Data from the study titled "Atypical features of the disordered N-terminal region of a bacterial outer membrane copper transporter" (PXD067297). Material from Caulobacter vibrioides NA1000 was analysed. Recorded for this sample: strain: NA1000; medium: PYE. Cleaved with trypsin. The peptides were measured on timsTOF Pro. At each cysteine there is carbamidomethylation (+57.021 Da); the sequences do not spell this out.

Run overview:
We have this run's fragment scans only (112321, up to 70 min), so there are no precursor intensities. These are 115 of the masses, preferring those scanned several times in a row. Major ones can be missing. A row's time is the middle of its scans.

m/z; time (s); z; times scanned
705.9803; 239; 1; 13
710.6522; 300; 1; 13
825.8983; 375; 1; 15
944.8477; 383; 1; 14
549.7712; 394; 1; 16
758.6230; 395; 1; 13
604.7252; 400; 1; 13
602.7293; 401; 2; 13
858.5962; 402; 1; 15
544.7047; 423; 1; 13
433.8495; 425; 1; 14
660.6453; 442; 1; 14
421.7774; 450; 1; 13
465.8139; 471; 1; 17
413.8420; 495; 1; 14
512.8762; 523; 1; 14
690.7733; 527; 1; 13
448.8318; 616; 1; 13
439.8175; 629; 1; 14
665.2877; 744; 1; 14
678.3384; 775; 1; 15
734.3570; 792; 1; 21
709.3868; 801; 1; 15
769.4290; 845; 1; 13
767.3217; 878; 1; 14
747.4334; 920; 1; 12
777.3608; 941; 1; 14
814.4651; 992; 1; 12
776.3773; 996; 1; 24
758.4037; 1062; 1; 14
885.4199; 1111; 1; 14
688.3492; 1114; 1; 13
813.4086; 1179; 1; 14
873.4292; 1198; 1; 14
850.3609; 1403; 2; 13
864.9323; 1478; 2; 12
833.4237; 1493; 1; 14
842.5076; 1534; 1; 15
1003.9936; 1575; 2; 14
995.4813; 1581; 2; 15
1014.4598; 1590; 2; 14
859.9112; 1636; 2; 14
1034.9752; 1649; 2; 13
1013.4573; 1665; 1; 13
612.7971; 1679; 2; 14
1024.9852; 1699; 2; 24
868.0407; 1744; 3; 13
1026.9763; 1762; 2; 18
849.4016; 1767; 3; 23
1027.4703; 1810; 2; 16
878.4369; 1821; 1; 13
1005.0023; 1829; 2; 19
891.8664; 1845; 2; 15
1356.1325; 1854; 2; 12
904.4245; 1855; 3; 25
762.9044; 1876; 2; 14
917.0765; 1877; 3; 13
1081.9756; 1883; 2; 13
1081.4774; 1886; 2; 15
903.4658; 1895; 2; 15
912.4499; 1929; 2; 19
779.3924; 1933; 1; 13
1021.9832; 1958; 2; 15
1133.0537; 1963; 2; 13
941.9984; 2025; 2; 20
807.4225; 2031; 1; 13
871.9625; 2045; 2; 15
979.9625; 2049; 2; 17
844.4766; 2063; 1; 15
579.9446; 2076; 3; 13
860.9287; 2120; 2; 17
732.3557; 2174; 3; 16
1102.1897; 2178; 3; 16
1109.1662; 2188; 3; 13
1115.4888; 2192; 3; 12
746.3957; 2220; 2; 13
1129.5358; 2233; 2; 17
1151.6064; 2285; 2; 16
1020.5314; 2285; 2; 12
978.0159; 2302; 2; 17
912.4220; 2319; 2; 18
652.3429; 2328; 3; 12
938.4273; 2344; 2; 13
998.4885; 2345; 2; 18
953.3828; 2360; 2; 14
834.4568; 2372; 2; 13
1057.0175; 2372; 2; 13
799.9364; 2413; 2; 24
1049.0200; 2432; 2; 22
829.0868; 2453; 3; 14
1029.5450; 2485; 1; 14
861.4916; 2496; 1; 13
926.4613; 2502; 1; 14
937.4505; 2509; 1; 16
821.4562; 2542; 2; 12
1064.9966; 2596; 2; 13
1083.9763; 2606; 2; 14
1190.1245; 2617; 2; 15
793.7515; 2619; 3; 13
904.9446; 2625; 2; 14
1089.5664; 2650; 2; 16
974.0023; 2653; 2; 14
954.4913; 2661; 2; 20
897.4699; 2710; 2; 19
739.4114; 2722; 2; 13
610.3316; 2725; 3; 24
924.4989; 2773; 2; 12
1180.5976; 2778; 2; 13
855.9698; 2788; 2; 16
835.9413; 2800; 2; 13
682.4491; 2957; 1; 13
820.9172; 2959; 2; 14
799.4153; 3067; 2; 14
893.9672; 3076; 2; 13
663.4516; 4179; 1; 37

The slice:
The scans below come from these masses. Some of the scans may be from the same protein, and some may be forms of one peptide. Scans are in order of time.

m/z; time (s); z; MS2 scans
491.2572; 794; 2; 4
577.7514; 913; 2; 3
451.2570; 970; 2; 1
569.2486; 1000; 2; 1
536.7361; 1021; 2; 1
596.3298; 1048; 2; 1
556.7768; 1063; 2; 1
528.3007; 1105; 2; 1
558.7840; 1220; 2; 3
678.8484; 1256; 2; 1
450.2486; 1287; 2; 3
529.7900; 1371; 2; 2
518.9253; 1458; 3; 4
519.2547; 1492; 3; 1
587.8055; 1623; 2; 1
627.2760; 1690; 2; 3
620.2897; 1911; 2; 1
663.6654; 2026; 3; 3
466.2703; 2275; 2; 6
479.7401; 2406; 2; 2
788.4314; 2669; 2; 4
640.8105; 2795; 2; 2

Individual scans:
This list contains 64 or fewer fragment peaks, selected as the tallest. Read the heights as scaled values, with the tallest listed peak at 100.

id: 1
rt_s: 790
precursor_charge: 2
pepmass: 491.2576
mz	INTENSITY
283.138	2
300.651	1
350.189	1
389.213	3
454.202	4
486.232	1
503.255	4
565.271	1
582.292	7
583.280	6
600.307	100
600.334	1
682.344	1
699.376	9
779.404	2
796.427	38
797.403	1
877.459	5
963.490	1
Fragment matches: b3 at 283.14 | y6++ at 350.19 | y3 at 389.21 | internal PNNQ at 454.20 | y4-NH3 at 486.23 | y4 at 503.26 | y5-NH3 at 583.28 | y5 at 600.31 | y6-NH3 at 682.34 | y6 at 699.38 | y7-NH3 at 779.40 | y7 at 796.43
Proposed peptide: NAPVPNNQK (confidence 0.99)
From: Deoxyhypusine synthase-like protein (CC_0359, Q9AB72)

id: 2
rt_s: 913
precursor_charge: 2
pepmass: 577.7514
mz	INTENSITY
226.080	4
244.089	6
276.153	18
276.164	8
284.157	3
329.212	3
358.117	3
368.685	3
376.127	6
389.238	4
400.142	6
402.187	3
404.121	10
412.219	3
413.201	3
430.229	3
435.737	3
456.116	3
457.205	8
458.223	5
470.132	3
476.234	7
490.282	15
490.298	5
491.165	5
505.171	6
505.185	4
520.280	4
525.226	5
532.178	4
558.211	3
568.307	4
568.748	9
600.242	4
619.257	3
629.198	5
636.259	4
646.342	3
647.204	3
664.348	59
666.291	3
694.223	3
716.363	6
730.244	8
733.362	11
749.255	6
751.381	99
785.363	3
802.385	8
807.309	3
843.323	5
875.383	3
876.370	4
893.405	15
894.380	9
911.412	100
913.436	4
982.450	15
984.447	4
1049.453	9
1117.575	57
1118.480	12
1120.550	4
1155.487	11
Fragment matches: b3-H2O at 226.08 | b3 at 244.09 | y2 at 276.15 | a4 at 376.13 | y3 at 389.24 | b4 at 404.12 | y4 at 490.28 | p-H2O++ at 568.75 | y6-H2O at 646.34 | b7-H2O at 647.20 | y6 at 664.35 | y7-H2O at 733.36 | y7 at 751.38 | y8-H2O at 893.41 | y8-NH3 at 894.38 | y8 at 911.41 | y9 at 982.45
Proposed peptide: DGACSSSTLKE (confidence 0.99)
From: Deoxyhypusine synthase-like protein (CC_0359, Q9AB72)

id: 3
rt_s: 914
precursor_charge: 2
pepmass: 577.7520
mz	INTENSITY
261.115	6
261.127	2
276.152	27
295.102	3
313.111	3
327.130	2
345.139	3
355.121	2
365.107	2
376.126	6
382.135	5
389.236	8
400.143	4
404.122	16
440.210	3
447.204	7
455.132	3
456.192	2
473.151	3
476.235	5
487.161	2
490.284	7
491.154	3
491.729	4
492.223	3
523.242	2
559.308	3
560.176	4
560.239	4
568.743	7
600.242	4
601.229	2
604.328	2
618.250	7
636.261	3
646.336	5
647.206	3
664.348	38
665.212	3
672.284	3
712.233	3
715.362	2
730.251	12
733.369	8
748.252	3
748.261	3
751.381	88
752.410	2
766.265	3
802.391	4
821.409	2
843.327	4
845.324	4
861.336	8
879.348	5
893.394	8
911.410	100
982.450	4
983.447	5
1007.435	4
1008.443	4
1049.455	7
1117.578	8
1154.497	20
The same precursor as scan 2 and at about the same time. The peaks in common include that scan's b4, y2, y3, y4, y6, y7, y8 and y9.
Fragment matches: y2 at 276.15 | a4 at 376.13 | y3 at 389.24 | b4 at 404.12 | y8-H2O++ at 447.20 | y4 at 490.28 | b5 at 491.15 | y9++ at 491.73 | y5-H2O at 559.31 | b6-H2O at 560.18 | p-H2O++ at 568.74 | y6-H2O at 646.34 | b7-H2O at 647.21 | y6 at 664.35 | b7 at 665.21 | y7-H2O at 733.37 | b8-H2O at 748.26 | y7 at 751.38 | b8 at 766.27 | b9-H2O at 861.34 | b9 at 879.35 | y8-H2O at 893.39 | y8 at 911.41 | y9 at 982.45 | y9 isotope at 983.45 | b10 at 1007.44 | b10 isotope at 1008.44 | p at 1154.50
Proposed peptide: DGACSSSTLKE (confidence 0.99)
From: Deoxyhypusine synthase-like protein (CC_0359, Q9AB72)

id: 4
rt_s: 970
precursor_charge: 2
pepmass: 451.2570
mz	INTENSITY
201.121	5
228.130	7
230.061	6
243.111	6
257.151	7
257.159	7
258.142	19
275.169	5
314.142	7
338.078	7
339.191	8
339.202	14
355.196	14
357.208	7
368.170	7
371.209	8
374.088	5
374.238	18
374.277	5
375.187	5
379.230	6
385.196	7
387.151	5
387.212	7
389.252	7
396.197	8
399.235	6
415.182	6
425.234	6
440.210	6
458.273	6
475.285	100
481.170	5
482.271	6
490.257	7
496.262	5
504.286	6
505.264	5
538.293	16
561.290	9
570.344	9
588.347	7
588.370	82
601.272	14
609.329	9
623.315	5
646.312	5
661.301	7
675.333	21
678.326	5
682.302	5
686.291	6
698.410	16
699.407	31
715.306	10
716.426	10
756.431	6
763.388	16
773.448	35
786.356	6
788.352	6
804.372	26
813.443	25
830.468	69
Fragment matches: internal TV at 201.12 | y2-H2O at 257.16 | y2-NH3 at 258.14 | y2 at 275.17 | b4 at 314.14 | y3-NH3 at 357.21 | y3 at 374.24 | y4 at 475.29 | y5 at 588.37 | b7-H2O at 609.33 | y6-H2O at 698.41 | y6-NH3 at 699.41 | y6 at 716.43 | y7 at 773.45 | y8-NH3 at 813.44 | y8 at 830.47
Proposed peptide: AGGQITVQK (confidence 0.99)
From: DUF2125 domain-containing protein (CCNA_02304, A0A0H3CBR5)

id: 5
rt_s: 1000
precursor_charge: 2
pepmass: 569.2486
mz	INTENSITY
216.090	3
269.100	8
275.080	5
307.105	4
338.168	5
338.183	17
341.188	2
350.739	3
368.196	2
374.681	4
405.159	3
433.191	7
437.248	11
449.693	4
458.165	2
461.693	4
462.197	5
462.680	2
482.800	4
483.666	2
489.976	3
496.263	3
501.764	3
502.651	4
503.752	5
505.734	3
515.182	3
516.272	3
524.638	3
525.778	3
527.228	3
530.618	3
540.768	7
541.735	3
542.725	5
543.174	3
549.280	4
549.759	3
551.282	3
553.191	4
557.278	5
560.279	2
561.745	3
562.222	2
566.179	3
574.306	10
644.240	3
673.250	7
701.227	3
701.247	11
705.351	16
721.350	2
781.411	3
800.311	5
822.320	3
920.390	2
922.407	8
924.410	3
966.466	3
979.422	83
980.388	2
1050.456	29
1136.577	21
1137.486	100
Fragment matches: internal GGC at 275.08 | y2 at 338.18 | y6++ at 433.19 | y3 at 437.25 | y4-NH3 at 557.28 | y4 at 574.31 | a7 at 673.25 | b7 at 701.25 | y5 at 705.35 | b8 at 800.31 | y7 at 922.41 | y8 at 979.42 | y9 at 1050.46 | p at 1137.49
Proposed peptide: SAGGCMHVYR (confidence 0.99)
From: Deoxyhypusine synthase-like protein (CC_0359, Q9AB72)

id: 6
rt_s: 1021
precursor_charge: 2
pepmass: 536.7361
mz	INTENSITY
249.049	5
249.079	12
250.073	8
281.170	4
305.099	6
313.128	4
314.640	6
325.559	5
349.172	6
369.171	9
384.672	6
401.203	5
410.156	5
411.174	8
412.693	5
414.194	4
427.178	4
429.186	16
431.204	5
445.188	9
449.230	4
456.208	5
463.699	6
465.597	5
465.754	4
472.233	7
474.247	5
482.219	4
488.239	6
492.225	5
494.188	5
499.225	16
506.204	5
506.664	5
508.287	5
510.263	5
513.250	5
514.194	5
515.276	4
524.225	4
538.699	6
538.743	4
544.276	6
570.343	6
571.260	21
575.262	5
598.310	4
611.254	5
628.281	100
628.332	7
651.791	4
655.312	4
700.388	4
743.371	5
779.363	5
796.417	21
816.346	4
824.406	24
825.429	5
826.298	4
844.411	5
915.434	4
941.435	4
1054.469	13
Fragment matches: b6++ at 314.64 | b3-H2O at 411.17 | y4-H2O at 427.18 | b3 at 429.19 | y4 at 445.19 | b4-H2O at 482.22 | b5 at 571.26 | b6-NH3 at 611.25 | b6 at 628.28 | b8 at 824.41
Proposed peptide: HYQAAGPVDD (confidence 0.55) / other (confidence 0.45)
From: Deoxyhypusine synthase-like protein (CC_0359, Q9AB72), if the peptide is right

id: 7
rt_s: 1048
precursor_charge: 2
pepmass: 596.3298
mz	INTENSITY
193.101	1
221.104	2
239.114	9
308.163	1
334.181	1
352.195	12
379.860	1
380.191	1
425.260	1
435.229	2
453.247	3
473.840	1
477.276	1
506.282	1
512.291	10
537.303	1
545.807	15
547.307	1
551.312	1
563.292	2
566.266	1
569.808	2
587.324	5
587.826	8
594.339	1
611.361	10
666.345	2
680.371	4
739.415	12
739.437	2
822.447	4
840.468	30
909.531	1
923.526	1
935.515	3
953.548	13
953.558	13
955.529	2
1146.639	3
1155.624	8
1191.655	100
Fragment matches: b2-H2O at 221.10 | b2 at 239.11 | b3-H2O at 334.18 | b3 at 352.20 | y3 at 425.26 | b4-H2O at 435.23 | b4 at 453.25 | y8++ at 477.28 | y4 at 512.29 | y9-NH3++ at 537.30 | y9++ at 545.81 | b5-H2O at 563.29 | p-H2O++ at 587.32 | p-NH3++ at 587.83 | y5-NH3 at 594.34 | y5 at 611.36 | b6 at 680.37 | y6 at 739.42 | y7-H2O at 822.45 | y7 at 840.47 | y8 at 953.56 | p at 1191.66
Proposed peptide: THLTQVSHLR (confidence 0.99)
From: DUF2125 domain-containing protein (CCNA_02304, A0A0H3CBR5)

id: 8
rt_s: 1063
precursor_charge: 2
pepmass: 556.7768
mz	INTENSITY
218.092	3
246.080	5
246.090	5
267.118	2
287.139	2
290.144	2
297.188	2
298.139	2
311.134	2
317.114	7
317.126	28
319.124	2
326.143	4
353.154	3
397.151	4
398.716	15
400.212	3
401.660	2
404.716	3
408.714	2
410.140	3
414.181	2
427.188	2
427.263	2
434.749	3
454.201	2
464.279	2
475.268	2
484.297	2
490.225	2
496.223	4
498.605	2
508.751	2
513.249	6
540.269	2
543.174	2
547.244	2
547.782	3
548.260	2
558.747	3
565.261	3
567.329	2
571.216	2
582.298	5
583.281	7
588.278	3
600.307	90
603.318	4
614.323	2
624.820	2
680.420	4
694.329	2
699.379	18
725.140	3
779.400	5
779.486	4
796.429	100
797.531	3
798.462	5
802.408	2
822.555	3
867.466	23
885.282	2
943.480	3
Compared with scan 1, the neutral mass is about 131.04 Da heavier. The peaks in common include that scan's y5, y6 and y7. Shifted by that mass: scan 1's b3 to 414.18 (b4 here).
Fragment matches: a2 at 218.09 | b2 at 246.09 | b3 at 317.13 | internal PNN at 326.14 | b4-NH3 at 397.15 | y7++ at 398.72 | b4 at 414.18 | internal PNNQ at 454.20 | b5-NH3 at 496.22 | b5 at 513.25 | p-NH3++ at 548.26 | y5-NH3 at 583.28 | y5 at 600.31 | y6 at 699.38 | y7-NH3 at 779.40 | y7 at 796.43 | y8 at 867.47
Proposed peptide: MNAPVPNNQK (confidence 0.90)
From: Deoxyhypusine synthase-like protein (CC_0359, Q9AB72)

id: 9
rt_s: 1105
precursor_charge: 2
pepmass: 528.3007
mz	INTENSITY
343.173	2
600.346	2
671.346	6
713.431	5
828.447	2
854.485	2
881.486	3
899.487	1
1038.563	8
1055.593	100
Fragment matches: b3 at 343.17 | y5 at 600.35 | b6 at 671.35 | y6 at 713.43 | y7 at 828.45 | b8 at 881.49 | y8 at 899.49 | p at 1055.59
Proposed peptide: RADLSQPIR (confidence 0.99)
From: DUF2125 domain-containing protein (CCNA_02304, A0A0H3CBR5)

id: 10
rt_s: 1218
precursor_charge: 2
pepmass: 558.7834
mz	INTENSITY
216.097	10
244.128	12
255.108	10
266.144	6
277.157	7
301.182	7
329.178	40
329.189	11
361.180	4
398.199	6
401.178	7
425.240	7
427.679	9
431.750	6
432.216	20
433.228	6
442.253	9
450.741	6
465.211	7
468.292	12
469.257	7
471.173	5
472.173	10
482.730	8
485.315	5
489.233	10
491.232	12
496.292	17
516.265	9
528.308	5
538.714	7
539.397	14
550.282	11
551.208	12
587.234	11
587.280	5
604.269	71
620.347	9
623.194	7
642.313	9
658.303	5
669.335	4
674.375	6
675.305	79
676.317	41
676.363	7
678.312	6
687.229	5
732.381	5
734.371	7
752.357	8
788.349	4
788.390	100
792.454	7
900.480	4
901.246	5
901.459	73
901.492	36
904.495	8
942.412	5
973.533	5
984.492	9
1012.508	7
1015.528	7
Fragment matches: b2 at 216.10 | a3 at 301.18 | b3 at 329.18 | y3 at 361.18 | b4-NH3 at 425.24 | y4 at 432.22 | p-NH3++ at 550.28 | y6-NH3 at 587.23 | y6 at 604.27 | y7 at 675.31 | y8 at 788.39 | y9 at 901.46 | y10-NH3 at 1012.51
Proposed peptide: SQILAGDAEGR (confidence 0.99)
From: DUF2125 domain-containing protein (CCNA_02304, A0A0H3CBR5)

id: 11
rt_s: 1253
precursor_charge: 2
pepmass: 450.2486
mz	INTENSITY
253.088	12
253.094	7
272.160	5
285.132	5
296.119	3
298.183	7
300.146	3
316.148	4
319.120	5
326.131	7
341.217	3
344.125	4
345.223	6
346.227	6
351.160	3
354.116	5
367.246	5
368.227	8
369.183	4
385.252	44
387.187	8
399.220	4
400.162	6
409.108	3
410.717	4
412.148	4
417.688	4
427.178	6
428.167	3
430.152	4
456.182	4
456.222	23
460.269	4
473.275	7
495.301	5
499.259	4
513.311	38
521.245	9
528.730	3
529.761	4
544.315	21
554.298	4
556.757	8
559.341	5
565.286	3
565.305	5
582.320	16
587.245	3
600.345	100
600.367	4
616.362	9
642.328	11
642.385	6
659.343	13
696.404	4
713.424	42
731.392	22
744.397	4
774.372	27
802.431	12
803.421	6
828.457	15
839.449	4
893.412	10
Compared with scan 9, this peptide measures about 156.10 Da lighter. Recurring here: scan 9's y5, y6 and y7.
Fragment matches: a3 at 272.16 | internal DLS at 316.15 | y3-H2O at 367.25 | y3-NH3 at 368.23 | b4-H2O at 369.18 | y3 at 385.25 | b4 at 387.19 | y4-H2O at 495.30 | y4 at 513.31 | y5 at 600.35 | y6-NH3 at 696.40 | y6 at 713.42 | y7 at 828.46
Proposed peptide: ADLSQPIR (confidence 0.99)
From: DUF2125 domain-containing protein (CCNA_02304, A0A0H3CBR5)

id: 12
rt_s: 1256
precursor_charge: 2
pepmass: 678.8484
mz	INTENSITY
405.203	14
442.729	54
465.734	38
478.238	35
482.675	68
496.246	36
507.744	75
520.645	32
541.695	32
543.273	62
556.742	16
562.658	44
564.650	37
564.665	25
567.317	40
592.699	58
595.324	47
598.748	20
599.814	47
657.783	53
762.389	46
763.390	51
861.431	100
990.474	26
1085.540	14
Fragment matches: b5-H2O at 478.24 | b5 at 496.25 | b10++ at 543.27 | b6 at 595.32 | y10++ at 599.81 | y6 at 762.39 | y7 at 861.43 | b10 at 1085.54
Proposed peptide: ASISHVTEYPPR (confidence 0.90)
From: DUF2125 domain-containing protein (CCNA_02304, A0A0H3CBR5)

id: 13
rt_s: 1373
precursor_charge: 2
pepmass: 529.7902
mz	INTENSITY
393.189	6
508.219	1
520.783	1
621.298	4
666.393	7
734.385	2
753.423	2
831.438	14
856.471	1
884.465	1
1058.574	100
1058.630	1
Fragment matches: y3 at 393.19 | y4 at 508.22 | p-H2O++ at 520.78 | y5 at 621.30 | b6 at 666.39 | y6 at 734.39 | b7 at 753.42 | y7 at 831.44 | a8 at 856.47 | b8 at 884.47 | p at 1058.57
Proposed peptide: ARPIIDSMR (confidence 0.99)
From: Deoxyhypusine synthase-like protein (CC_0359, Q9AB72)

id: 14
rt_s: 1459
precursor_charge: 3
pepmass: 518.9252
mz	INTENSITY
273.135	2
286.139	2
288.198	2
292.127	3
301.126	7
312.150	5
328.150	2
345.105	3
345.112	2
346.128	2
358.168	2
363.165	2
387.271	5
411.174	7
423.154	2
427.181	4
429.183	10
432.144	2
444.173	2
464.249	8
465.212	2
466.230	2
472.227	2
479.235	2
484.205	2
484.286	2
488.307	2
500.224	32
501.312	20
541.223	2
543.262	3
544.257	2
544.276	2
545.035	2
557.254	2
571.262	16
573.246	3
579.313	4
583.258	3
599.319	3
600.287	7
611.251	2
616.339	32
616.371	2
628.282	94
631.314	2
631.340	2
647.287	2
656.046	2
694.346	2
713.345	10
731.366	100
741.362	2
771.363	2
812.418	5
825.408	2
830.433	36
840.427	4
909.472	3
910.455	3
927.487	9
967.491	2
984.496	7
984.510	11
Fragment matches: a2 at 273.14 | internal YQ at 292.13 | b2 at 301.13 | internal DDN at 345.11 | internal YQA at 363.17 | y3 at 387.27 | b3-H2O at 411.17 | internal PVDD at 427.18 | b3 at 429.18 | internal VDDN at 444.17 | y8++ at 464.25 | a4 at 472.23 | y4-NH3 at 484.29 | b4 at 500.22 | y4 at 501.31 | internal PVDDN at 541.22 | a5 at 543.26 | b5 at 571.26 | y5-NH3 at 599.32 | a6 at 600.29 | b6-NH3 at 611.25 | y5 at 616.34 | b6 at 628.28 | y6 at 731.37 | y7-H2O at 812.42 | y7 at 830.43 | y8-H2O at 909.47 | y8-NH3 at 910.46 | y8 at 927.49 | y9-NH3 at 967.49 | y9 at 984.51
Proposed peptide: HYQAAGPVDDNVLR (confidence 0.99)
From: Deoxyhypusine synthase-like protein (CC_0359, Q9AB72)

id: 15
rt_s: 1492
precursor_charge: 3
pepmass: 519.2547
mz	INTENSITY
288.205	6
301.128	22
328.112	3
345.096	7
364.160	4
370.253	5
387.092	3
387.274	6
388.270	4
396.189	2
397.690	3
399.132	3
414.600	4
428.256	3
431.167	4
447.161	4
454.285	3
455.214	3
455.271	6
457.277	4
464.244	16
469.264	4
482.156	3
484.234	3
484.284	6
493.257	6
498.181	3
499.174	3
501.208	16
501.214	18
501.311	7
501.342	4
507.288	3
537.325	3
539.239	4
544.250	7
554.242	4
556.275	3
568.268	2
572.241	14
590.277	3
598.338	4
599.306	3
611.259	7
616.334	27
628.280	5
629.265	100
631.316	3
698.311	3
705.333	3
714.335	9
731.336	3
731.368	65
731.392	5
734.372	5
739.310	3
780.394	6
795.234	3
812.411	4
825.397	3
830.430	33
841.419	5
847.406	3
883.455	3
Compared with scan 14, this peptide measures about 0.99 Da heavier. The peaks in common include scan 14's b2, y3, y4, y5, y6, y7 and y8++. Shifted by that mass: that scan's b4 to 501.21, b5 to 572.24, b6 to 629.27.
Fragment matches: y2 at 288.21 | b2 at 301.13 | y3 at 387.27 | y8++ at 464.24 | y9-NH3++ at 484.23 | y4-NH3 at 484.28 | b4 at 501.21 | y4 at 501.31 | a5 at 544.25 | b5-H2O at 554.24 | b5 at 572.24 | y5-H2O at 598.34 | y5-NH3 at 599.31 | b6-H2O at 611.26 | y5 at 616.33 | b6 at 629.27 | y6-NH3 at 714.34 | y6 at 731.37 | y7-H2O at 812.41 | b8 at 825.40 | y7 at 830.43
Proposed peptide: HYQ(+0.98)AAGPVDDNVLR (confidence 0.98)
From: Deoxyhypusine synthase-like protein (CC_0359, Q9AB72)

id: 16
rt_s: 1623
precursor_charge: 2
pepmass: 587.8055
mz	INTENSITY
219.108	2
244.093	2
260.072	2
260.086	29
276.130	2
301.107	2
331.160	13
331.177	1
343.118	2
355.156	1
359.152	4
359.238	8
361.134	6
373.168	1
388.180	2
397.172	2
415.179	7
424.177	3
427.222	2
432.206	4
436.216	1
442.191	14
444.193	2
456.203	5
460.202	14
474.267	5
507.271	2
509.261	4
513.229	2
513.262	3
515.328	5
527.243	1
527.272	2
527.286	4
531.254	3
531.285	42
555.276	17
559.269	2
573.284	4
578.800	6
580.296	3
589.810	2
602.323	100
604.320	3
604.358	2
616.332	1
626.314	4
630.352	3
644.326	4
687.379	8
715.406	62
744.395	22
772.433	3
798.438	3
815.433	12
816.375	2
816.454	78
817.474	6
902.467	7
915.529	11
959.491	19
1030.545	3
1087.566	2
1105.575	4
Fragment matches: internal AGD at 244.09 | b3 at 260.09 | a4 at 331.16 | b4 at 359.15 | y3 at 359.24 | internal GDVT at 373.17 | a5 at 432.21 | b5-H2O at 442.19 | b5 at 460.20 | y4 at 474.27 | y10-NH3++ at 507.27 | y5 at 531.29 | b6-H2O at 555.28 | b6 at 573.28 | p-H2O++ at 578.80 | y6 at 602.32 | b7-H2O at 626.31 | b7 at 644.33 | y7 at 715.41 | y8-H2O at 798.44 | b9 at 816.38 | y8 at 816.45 | y9 at 915.53 | y10 at 1030.55 | y11 at 1087.57
Proposed peptide: SGDVTIAGDALR (confidence 0.99)
From: DUF2125 domain-containing protein (CCNA_02304, A0A0H3CBR5)

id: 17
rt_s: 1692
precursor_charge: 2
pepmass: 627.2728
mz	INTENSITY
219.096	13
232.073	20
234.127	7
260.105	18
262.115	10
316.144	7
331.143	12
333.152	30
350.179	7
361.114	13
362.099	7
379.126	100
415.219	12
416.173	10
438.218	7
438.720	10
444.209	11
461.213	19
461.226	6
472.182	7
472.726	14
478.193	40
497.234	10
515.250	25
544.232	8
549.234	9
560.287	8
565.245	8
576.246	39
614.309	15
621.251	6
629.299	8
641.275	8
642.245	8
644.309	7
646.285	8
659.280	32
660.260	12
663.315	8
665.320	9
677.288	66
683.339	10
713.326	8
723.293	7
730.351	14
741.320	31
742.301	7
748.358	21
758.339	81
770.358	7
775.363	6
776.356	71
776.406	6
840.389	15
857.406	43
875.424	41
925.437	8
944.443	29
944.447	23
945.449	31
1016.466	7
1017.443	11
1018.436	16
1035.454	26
Fragment matches: y2 at 219.10 | internal CA at 232.07 | a2 at 234.13 | internal VC at 260.11 | b2 at 262.12 | internal VCA at 331.14 | b3 at 333.15 | y3-H2O at 361.11 | y3 at 379.13 | internal DTVV at 415.22 | internal QDTV at 444.21 | b4 at 461.21 | y4 at 478.19 | b5 at 576.25 | b6-H2O at 659.28 | b6-NH3 at 660.26 | b6 at 677.29 | a7 at 748.36 | b7-H2O at 758.34 | b7 at 776.36 | b8-H2O at 857.41 | b8 at 875.42 | b9-H2O at 1017.44 | b9-NH3 at 1018.44 | b9 at 1035.45
Proposed peptide: NFAQDTVVCAE (confidence 0.99)
From: Deoxyhypusine synthase-like protein (CC_0359, Q9AB72)

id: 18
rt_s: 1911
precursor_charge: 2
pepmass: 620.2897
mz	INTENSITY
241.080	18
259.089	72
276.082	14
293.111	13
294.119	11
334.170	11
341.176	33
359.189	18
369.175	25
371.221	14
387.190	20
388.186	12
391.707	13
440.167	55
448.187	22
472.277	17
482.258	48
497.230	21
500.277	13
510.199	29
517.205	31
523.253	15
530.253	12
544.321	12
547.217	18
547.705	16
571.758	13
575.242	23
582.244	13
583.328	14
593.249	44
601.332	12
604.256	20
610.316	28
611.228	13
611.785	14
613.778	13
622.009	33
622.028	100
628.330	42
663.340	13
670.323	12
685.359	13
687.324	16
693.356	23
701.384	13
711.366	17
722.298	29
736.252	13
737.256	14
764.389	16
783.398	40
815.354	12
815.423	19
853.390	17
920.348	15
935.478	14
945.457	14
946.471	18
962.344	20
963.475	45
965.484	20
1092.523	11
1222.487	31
Fragment matches: y2-H2O at 259.09 | b4-H2O at 369.18 | b4 at 387.19 | y3 at 440.17 | a5 at 472.28 | b5-H2O at 482.26 | b5 at 500.28 | b6-H2O at 610.32 | p-NH3++ at 611.79 | b6 at 628.33 | b7-H2O at 711.37 | y6-H2O at 722.30 | b8-NH3 at 783.40 | y7 at 853.39 | b9-H2O at 945.46 | b9 at 963.48 | b10 at 1092.52
Proposed peptide: EGSLIQTAYEE (confidence 0.99)
From: Deoxyhypusine synthase-like protein (CC_0359, Q9AB72)

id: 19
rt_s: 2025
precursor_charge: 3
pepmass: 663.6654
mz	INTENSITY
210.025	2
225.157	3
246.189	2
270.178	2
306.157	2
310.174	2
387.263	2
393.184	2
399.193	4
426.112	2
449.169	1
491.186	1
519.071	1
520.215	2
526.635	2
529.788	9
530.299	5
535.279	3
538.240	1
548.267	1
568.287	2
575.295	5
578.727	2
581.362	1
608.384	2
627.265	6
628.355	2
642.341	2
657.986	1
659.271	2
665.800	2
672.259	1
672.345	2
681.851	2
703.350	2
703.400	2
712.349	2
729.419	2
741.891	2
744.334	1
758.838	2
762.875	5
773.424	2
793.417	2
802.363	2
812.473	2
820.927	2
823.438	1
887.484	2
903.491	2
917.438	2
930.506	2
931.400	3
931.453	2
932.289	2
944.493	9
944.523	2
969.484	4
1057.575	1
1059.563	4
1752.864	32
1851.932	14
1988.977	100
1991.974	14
Fragment matches: y2 at 306.16 | y3 at 393.18 | y4-NH3 at 491.19 | y9++ at 529.79 | p-NH3+++ at 657.99 | y12-H2O++ at 703.35 | y12++ at 712.35 | y13++ at 762.88 | y16-H2O++ at 917.44 | b8 at 931.40 | y15 at 1752.86 | y16 at 1851.93 | p at 1988.98
Proposed peptide: HVDITSYDARPIIDSMR (confidence 0.55) / other (confidence 0.45)
From: Deoxyhypusine synthase-like protein (CC_0359, Q9AB72), if the peptide is right

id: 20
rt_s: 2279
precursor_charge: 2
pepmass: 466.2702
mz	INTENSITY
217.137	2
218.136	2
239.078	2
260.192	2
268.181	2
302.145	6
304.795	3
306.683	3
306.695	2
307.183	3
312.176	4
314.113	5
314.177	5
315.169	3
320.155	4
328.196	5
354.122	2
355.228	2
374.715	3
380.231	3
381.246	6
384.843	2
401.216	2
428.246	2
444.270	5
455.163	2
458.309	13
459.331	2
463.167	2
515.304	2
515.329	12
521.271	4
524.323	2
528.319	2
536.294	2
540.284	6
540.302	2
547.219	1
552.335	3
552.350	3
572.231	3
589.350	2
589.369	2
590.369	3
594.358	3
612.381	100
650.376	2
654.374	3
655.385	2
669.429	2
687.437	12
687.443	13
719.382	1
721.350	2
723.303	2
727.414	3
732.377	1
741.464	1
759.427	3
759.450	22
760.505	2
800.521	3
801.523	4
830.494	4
Fragment matches: b3-H2O at 302.15 | y6++ at 306.70 | y3-NH3 at 328.20 | y7++ at 380.23 | internal PGLL at 381.25 | y4 at 458.31 | y5 at 515.33 | y6 at 612.38 | y7 at 759.45 | y8 at 830.49
Proposed peptide: TAFPGLLGR (confidence 0.99)
From: DUF2125 domain-containing protein (CCNA_02304, A0A0H3CBR5)

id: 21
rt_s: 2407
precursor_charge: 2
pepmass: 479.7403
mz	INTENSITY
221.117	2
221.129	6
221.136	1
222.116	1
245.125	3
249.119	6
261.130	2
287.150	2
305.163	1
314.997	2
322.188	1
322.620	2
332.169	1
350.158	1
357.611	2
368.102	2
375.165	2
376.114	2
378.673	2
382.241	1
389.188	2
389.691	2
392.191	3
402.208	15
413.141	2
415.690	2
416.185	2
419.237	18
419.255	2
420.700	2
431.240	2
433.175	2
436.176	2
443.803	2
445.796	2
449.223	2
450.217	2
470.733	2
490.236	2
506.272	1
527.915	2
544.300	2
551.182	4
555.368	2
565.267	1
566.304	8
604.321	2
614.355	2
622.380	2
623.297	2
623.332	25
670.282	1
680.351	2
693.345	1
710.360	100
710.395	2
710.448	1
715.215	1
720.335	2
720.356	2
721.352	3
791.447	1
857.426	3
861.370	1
Fragment matches: a2 at 221.13 | internal FP at 245.13 | b2 at 249.12 | y2-NH3 at 305.16 | y2 at 322.19 | b4-H2O at 375.17 | y3-NH3 at 402.21 | y3 at 419.24 | y7-NH3++ at 420.70 | p-H2O++ at 470.73 | y4 at 566.30 | y5 at 623.33 | y6-NH3 at 693.35 | y6 at 710.36 | y7 at 857.43
Proposed peptide: TFSGFPFR (confidence 0.99)
From: DUF2125 domain-containing protein (CCNA_02304, A0A0H3CBR5)

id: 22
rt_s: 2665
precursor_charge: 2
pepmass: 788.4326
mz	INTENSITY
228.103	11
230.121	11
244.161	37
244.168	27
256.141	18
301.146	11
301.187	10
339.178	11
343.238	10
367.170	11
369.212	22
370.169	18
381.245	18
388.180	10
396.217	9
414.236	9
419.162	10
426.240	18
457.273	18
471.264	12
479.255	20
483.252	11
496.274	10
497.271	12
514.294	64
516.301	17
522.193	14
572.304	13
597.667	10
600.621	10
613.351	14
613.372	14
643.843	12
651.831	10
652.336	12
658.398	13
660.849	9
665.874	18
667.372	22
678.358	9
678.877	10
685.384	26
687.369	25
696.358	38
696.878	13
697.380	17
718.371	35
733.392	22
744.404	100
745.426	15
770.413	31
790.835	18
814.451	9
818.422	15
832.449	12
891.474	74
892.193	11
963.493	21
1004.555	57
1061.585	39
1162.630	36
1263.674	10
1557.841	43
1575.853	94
Fragment matches: y2 at 244.17 | y3 at 343.24 | b5-H2O at 396.22 | b5 at 414.24 | y5 at 457.27 | b6-H2O at 497.27 | y6 at 514.29 | b7 at 572.30 | y7 at 613.37 | y14-NH3++ at 652.34 | y14++ at 660.85 | b8-H2O at 667.37 | b8 at 685.38 | y15-H2O++ at 687.37 | y15++ at 696.36 | y8 at 744.40 | b9-H2O at 814.45 | b9 at 832.45 | y9 at 891.47 | b10 at 963.49 | y10 at 1004.56 | y11 at 1061.59 | y12 at 1162.63 | y13 at 1263.67 | p at 1575.85
Proposed peptide: IAAGTTGLFMVGGGVPK (confidence 0.99)
From: Deoxyhypusine synthase-like protein (CC_0359, Q9AB72)

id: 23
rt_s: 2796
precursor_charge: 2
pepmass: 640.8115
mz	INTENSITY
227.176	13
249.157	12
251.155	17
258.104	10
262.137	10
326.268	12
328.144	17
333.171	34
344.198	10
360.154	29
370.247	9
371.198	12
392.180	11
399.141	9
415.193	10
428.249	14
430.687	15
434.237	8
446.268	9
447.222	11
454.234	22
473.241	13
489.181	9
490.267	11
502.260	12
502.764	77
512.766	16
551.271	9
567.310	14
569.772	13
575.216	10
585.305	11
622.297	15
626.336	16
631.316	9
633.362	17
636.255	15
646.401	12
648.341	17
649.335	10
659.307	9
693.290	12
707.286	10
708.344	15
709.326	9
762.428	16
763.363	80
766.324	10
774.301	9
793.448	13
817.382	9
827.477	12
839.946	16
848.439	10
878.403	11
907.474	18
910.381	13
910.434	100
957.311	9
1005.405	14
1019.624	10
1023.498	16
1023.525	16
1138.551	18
Fragment matches: b3 at 258.10 | y2 at 262.14 | y3 at 333.17 | b4 at 371.20 | y4-H2O at 428.25 | y4 at 446.27 | internal ADIF at 447.22 | y10++ at 569.77 | y6-NH3 at 631.32 | y6 at 648.34 | y7 at 763.36 | y8 at 910.43 | y9 at 1023.53 | y10 at 1138.55
Proposed peptide: AADIFN(+0.98)MALADK (confidence 0.98)
From: Deoxyhypusine synthase-like protein (CC_0359, Q9AB72)

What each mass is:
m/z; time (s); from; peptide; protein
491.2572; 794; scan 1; NAPVPNNQK; CC_0359
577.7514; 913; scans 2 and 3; DGACSSSTLKE; CC_0359
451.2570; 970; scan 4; AGGQITVQK; DUF2125 domain-containing protein (A0A0H3CBR5)
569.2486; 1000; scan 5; SAGGCMHVYR; CC_0359
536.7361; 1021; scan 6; HYQAAGPVDD (uncertain); CC_0359, if the peptide is right
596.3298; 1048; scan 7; THLTQVSHLR; DUF2125 domain-containing protein (A0A0H3CBR5)
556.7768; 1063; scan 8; MNAPVPNNQK; CC_0359
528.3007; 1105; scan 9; RADLSQPIR; DUF2125 domain-containing protein (A0A0H3CBR5)
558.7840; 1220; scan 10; SQILAGDAEGR; DUF2125 domain-containing protein (A0A0H3CBR5)
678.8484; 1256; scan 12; ASISHVTEYPPR; DUF2125 domain-containing protein (A0A0H3CBR5)
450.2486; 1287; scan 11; ADLSQPIR; DUF2125 domain-containing protein (A0A0H3CBR5)
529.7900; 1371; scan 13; ARPIIDSMR; CC_0359
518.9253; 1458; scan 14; HYQAAGPVDDNVLR; CC_0359
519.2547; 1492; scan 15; HYQ(+0.98)AAGPVDDNVLR; CC_0359
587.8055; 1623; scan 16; SGDVTIAGDALR; DUF2125 domain-containing protein (A0A0H3CBR5)
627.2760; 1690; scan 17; NFAQDTVVCAE; CC_0359
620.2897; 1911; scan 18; EGSLIQTAYEE; CC_0359
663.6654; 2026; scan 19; HVDITSYDARPIIDSMR (uncertain); CC_0359, if the peptide is right
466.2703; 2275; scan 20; TAFPGLLGR; DUF2125 domain-containing protein (A0A0H3CBR5)
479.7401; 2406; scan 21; TFSGFPFR; DUF2125 domain-containing protein (A0A0H3CBR5)
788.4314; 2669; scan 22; IAAGTTGLFMVGGGVPK; CC_0359
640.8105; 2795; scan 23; AADIFN(+0.98)MALADK; CC_0359

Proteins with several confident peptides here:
- Scans 1, 2, 3, 5, 8, 13, 14, 15, 17, 18, 22 and 23: 10 peptides of Deoxyhypusine synthase-like protein (CC_0359, Q9AB72). These scans cover residues 18-27, 45-53, 65-76, 89-98, 129-142, 199-209, 258-285 and 307-317 of its 367 residues. Scans 6 and 19 may belong here too.
- Scans 4, 7, 9, 10, 11, 12, 16, 20 and 21: 9 peptides of DUF2125 domain-containing protein (CCNA_02304, A0A0H3CBR5). These scans cover residues 70-77, 127-150, 201-209, 222-231, 245-264 and 289-297 of its 341 residues.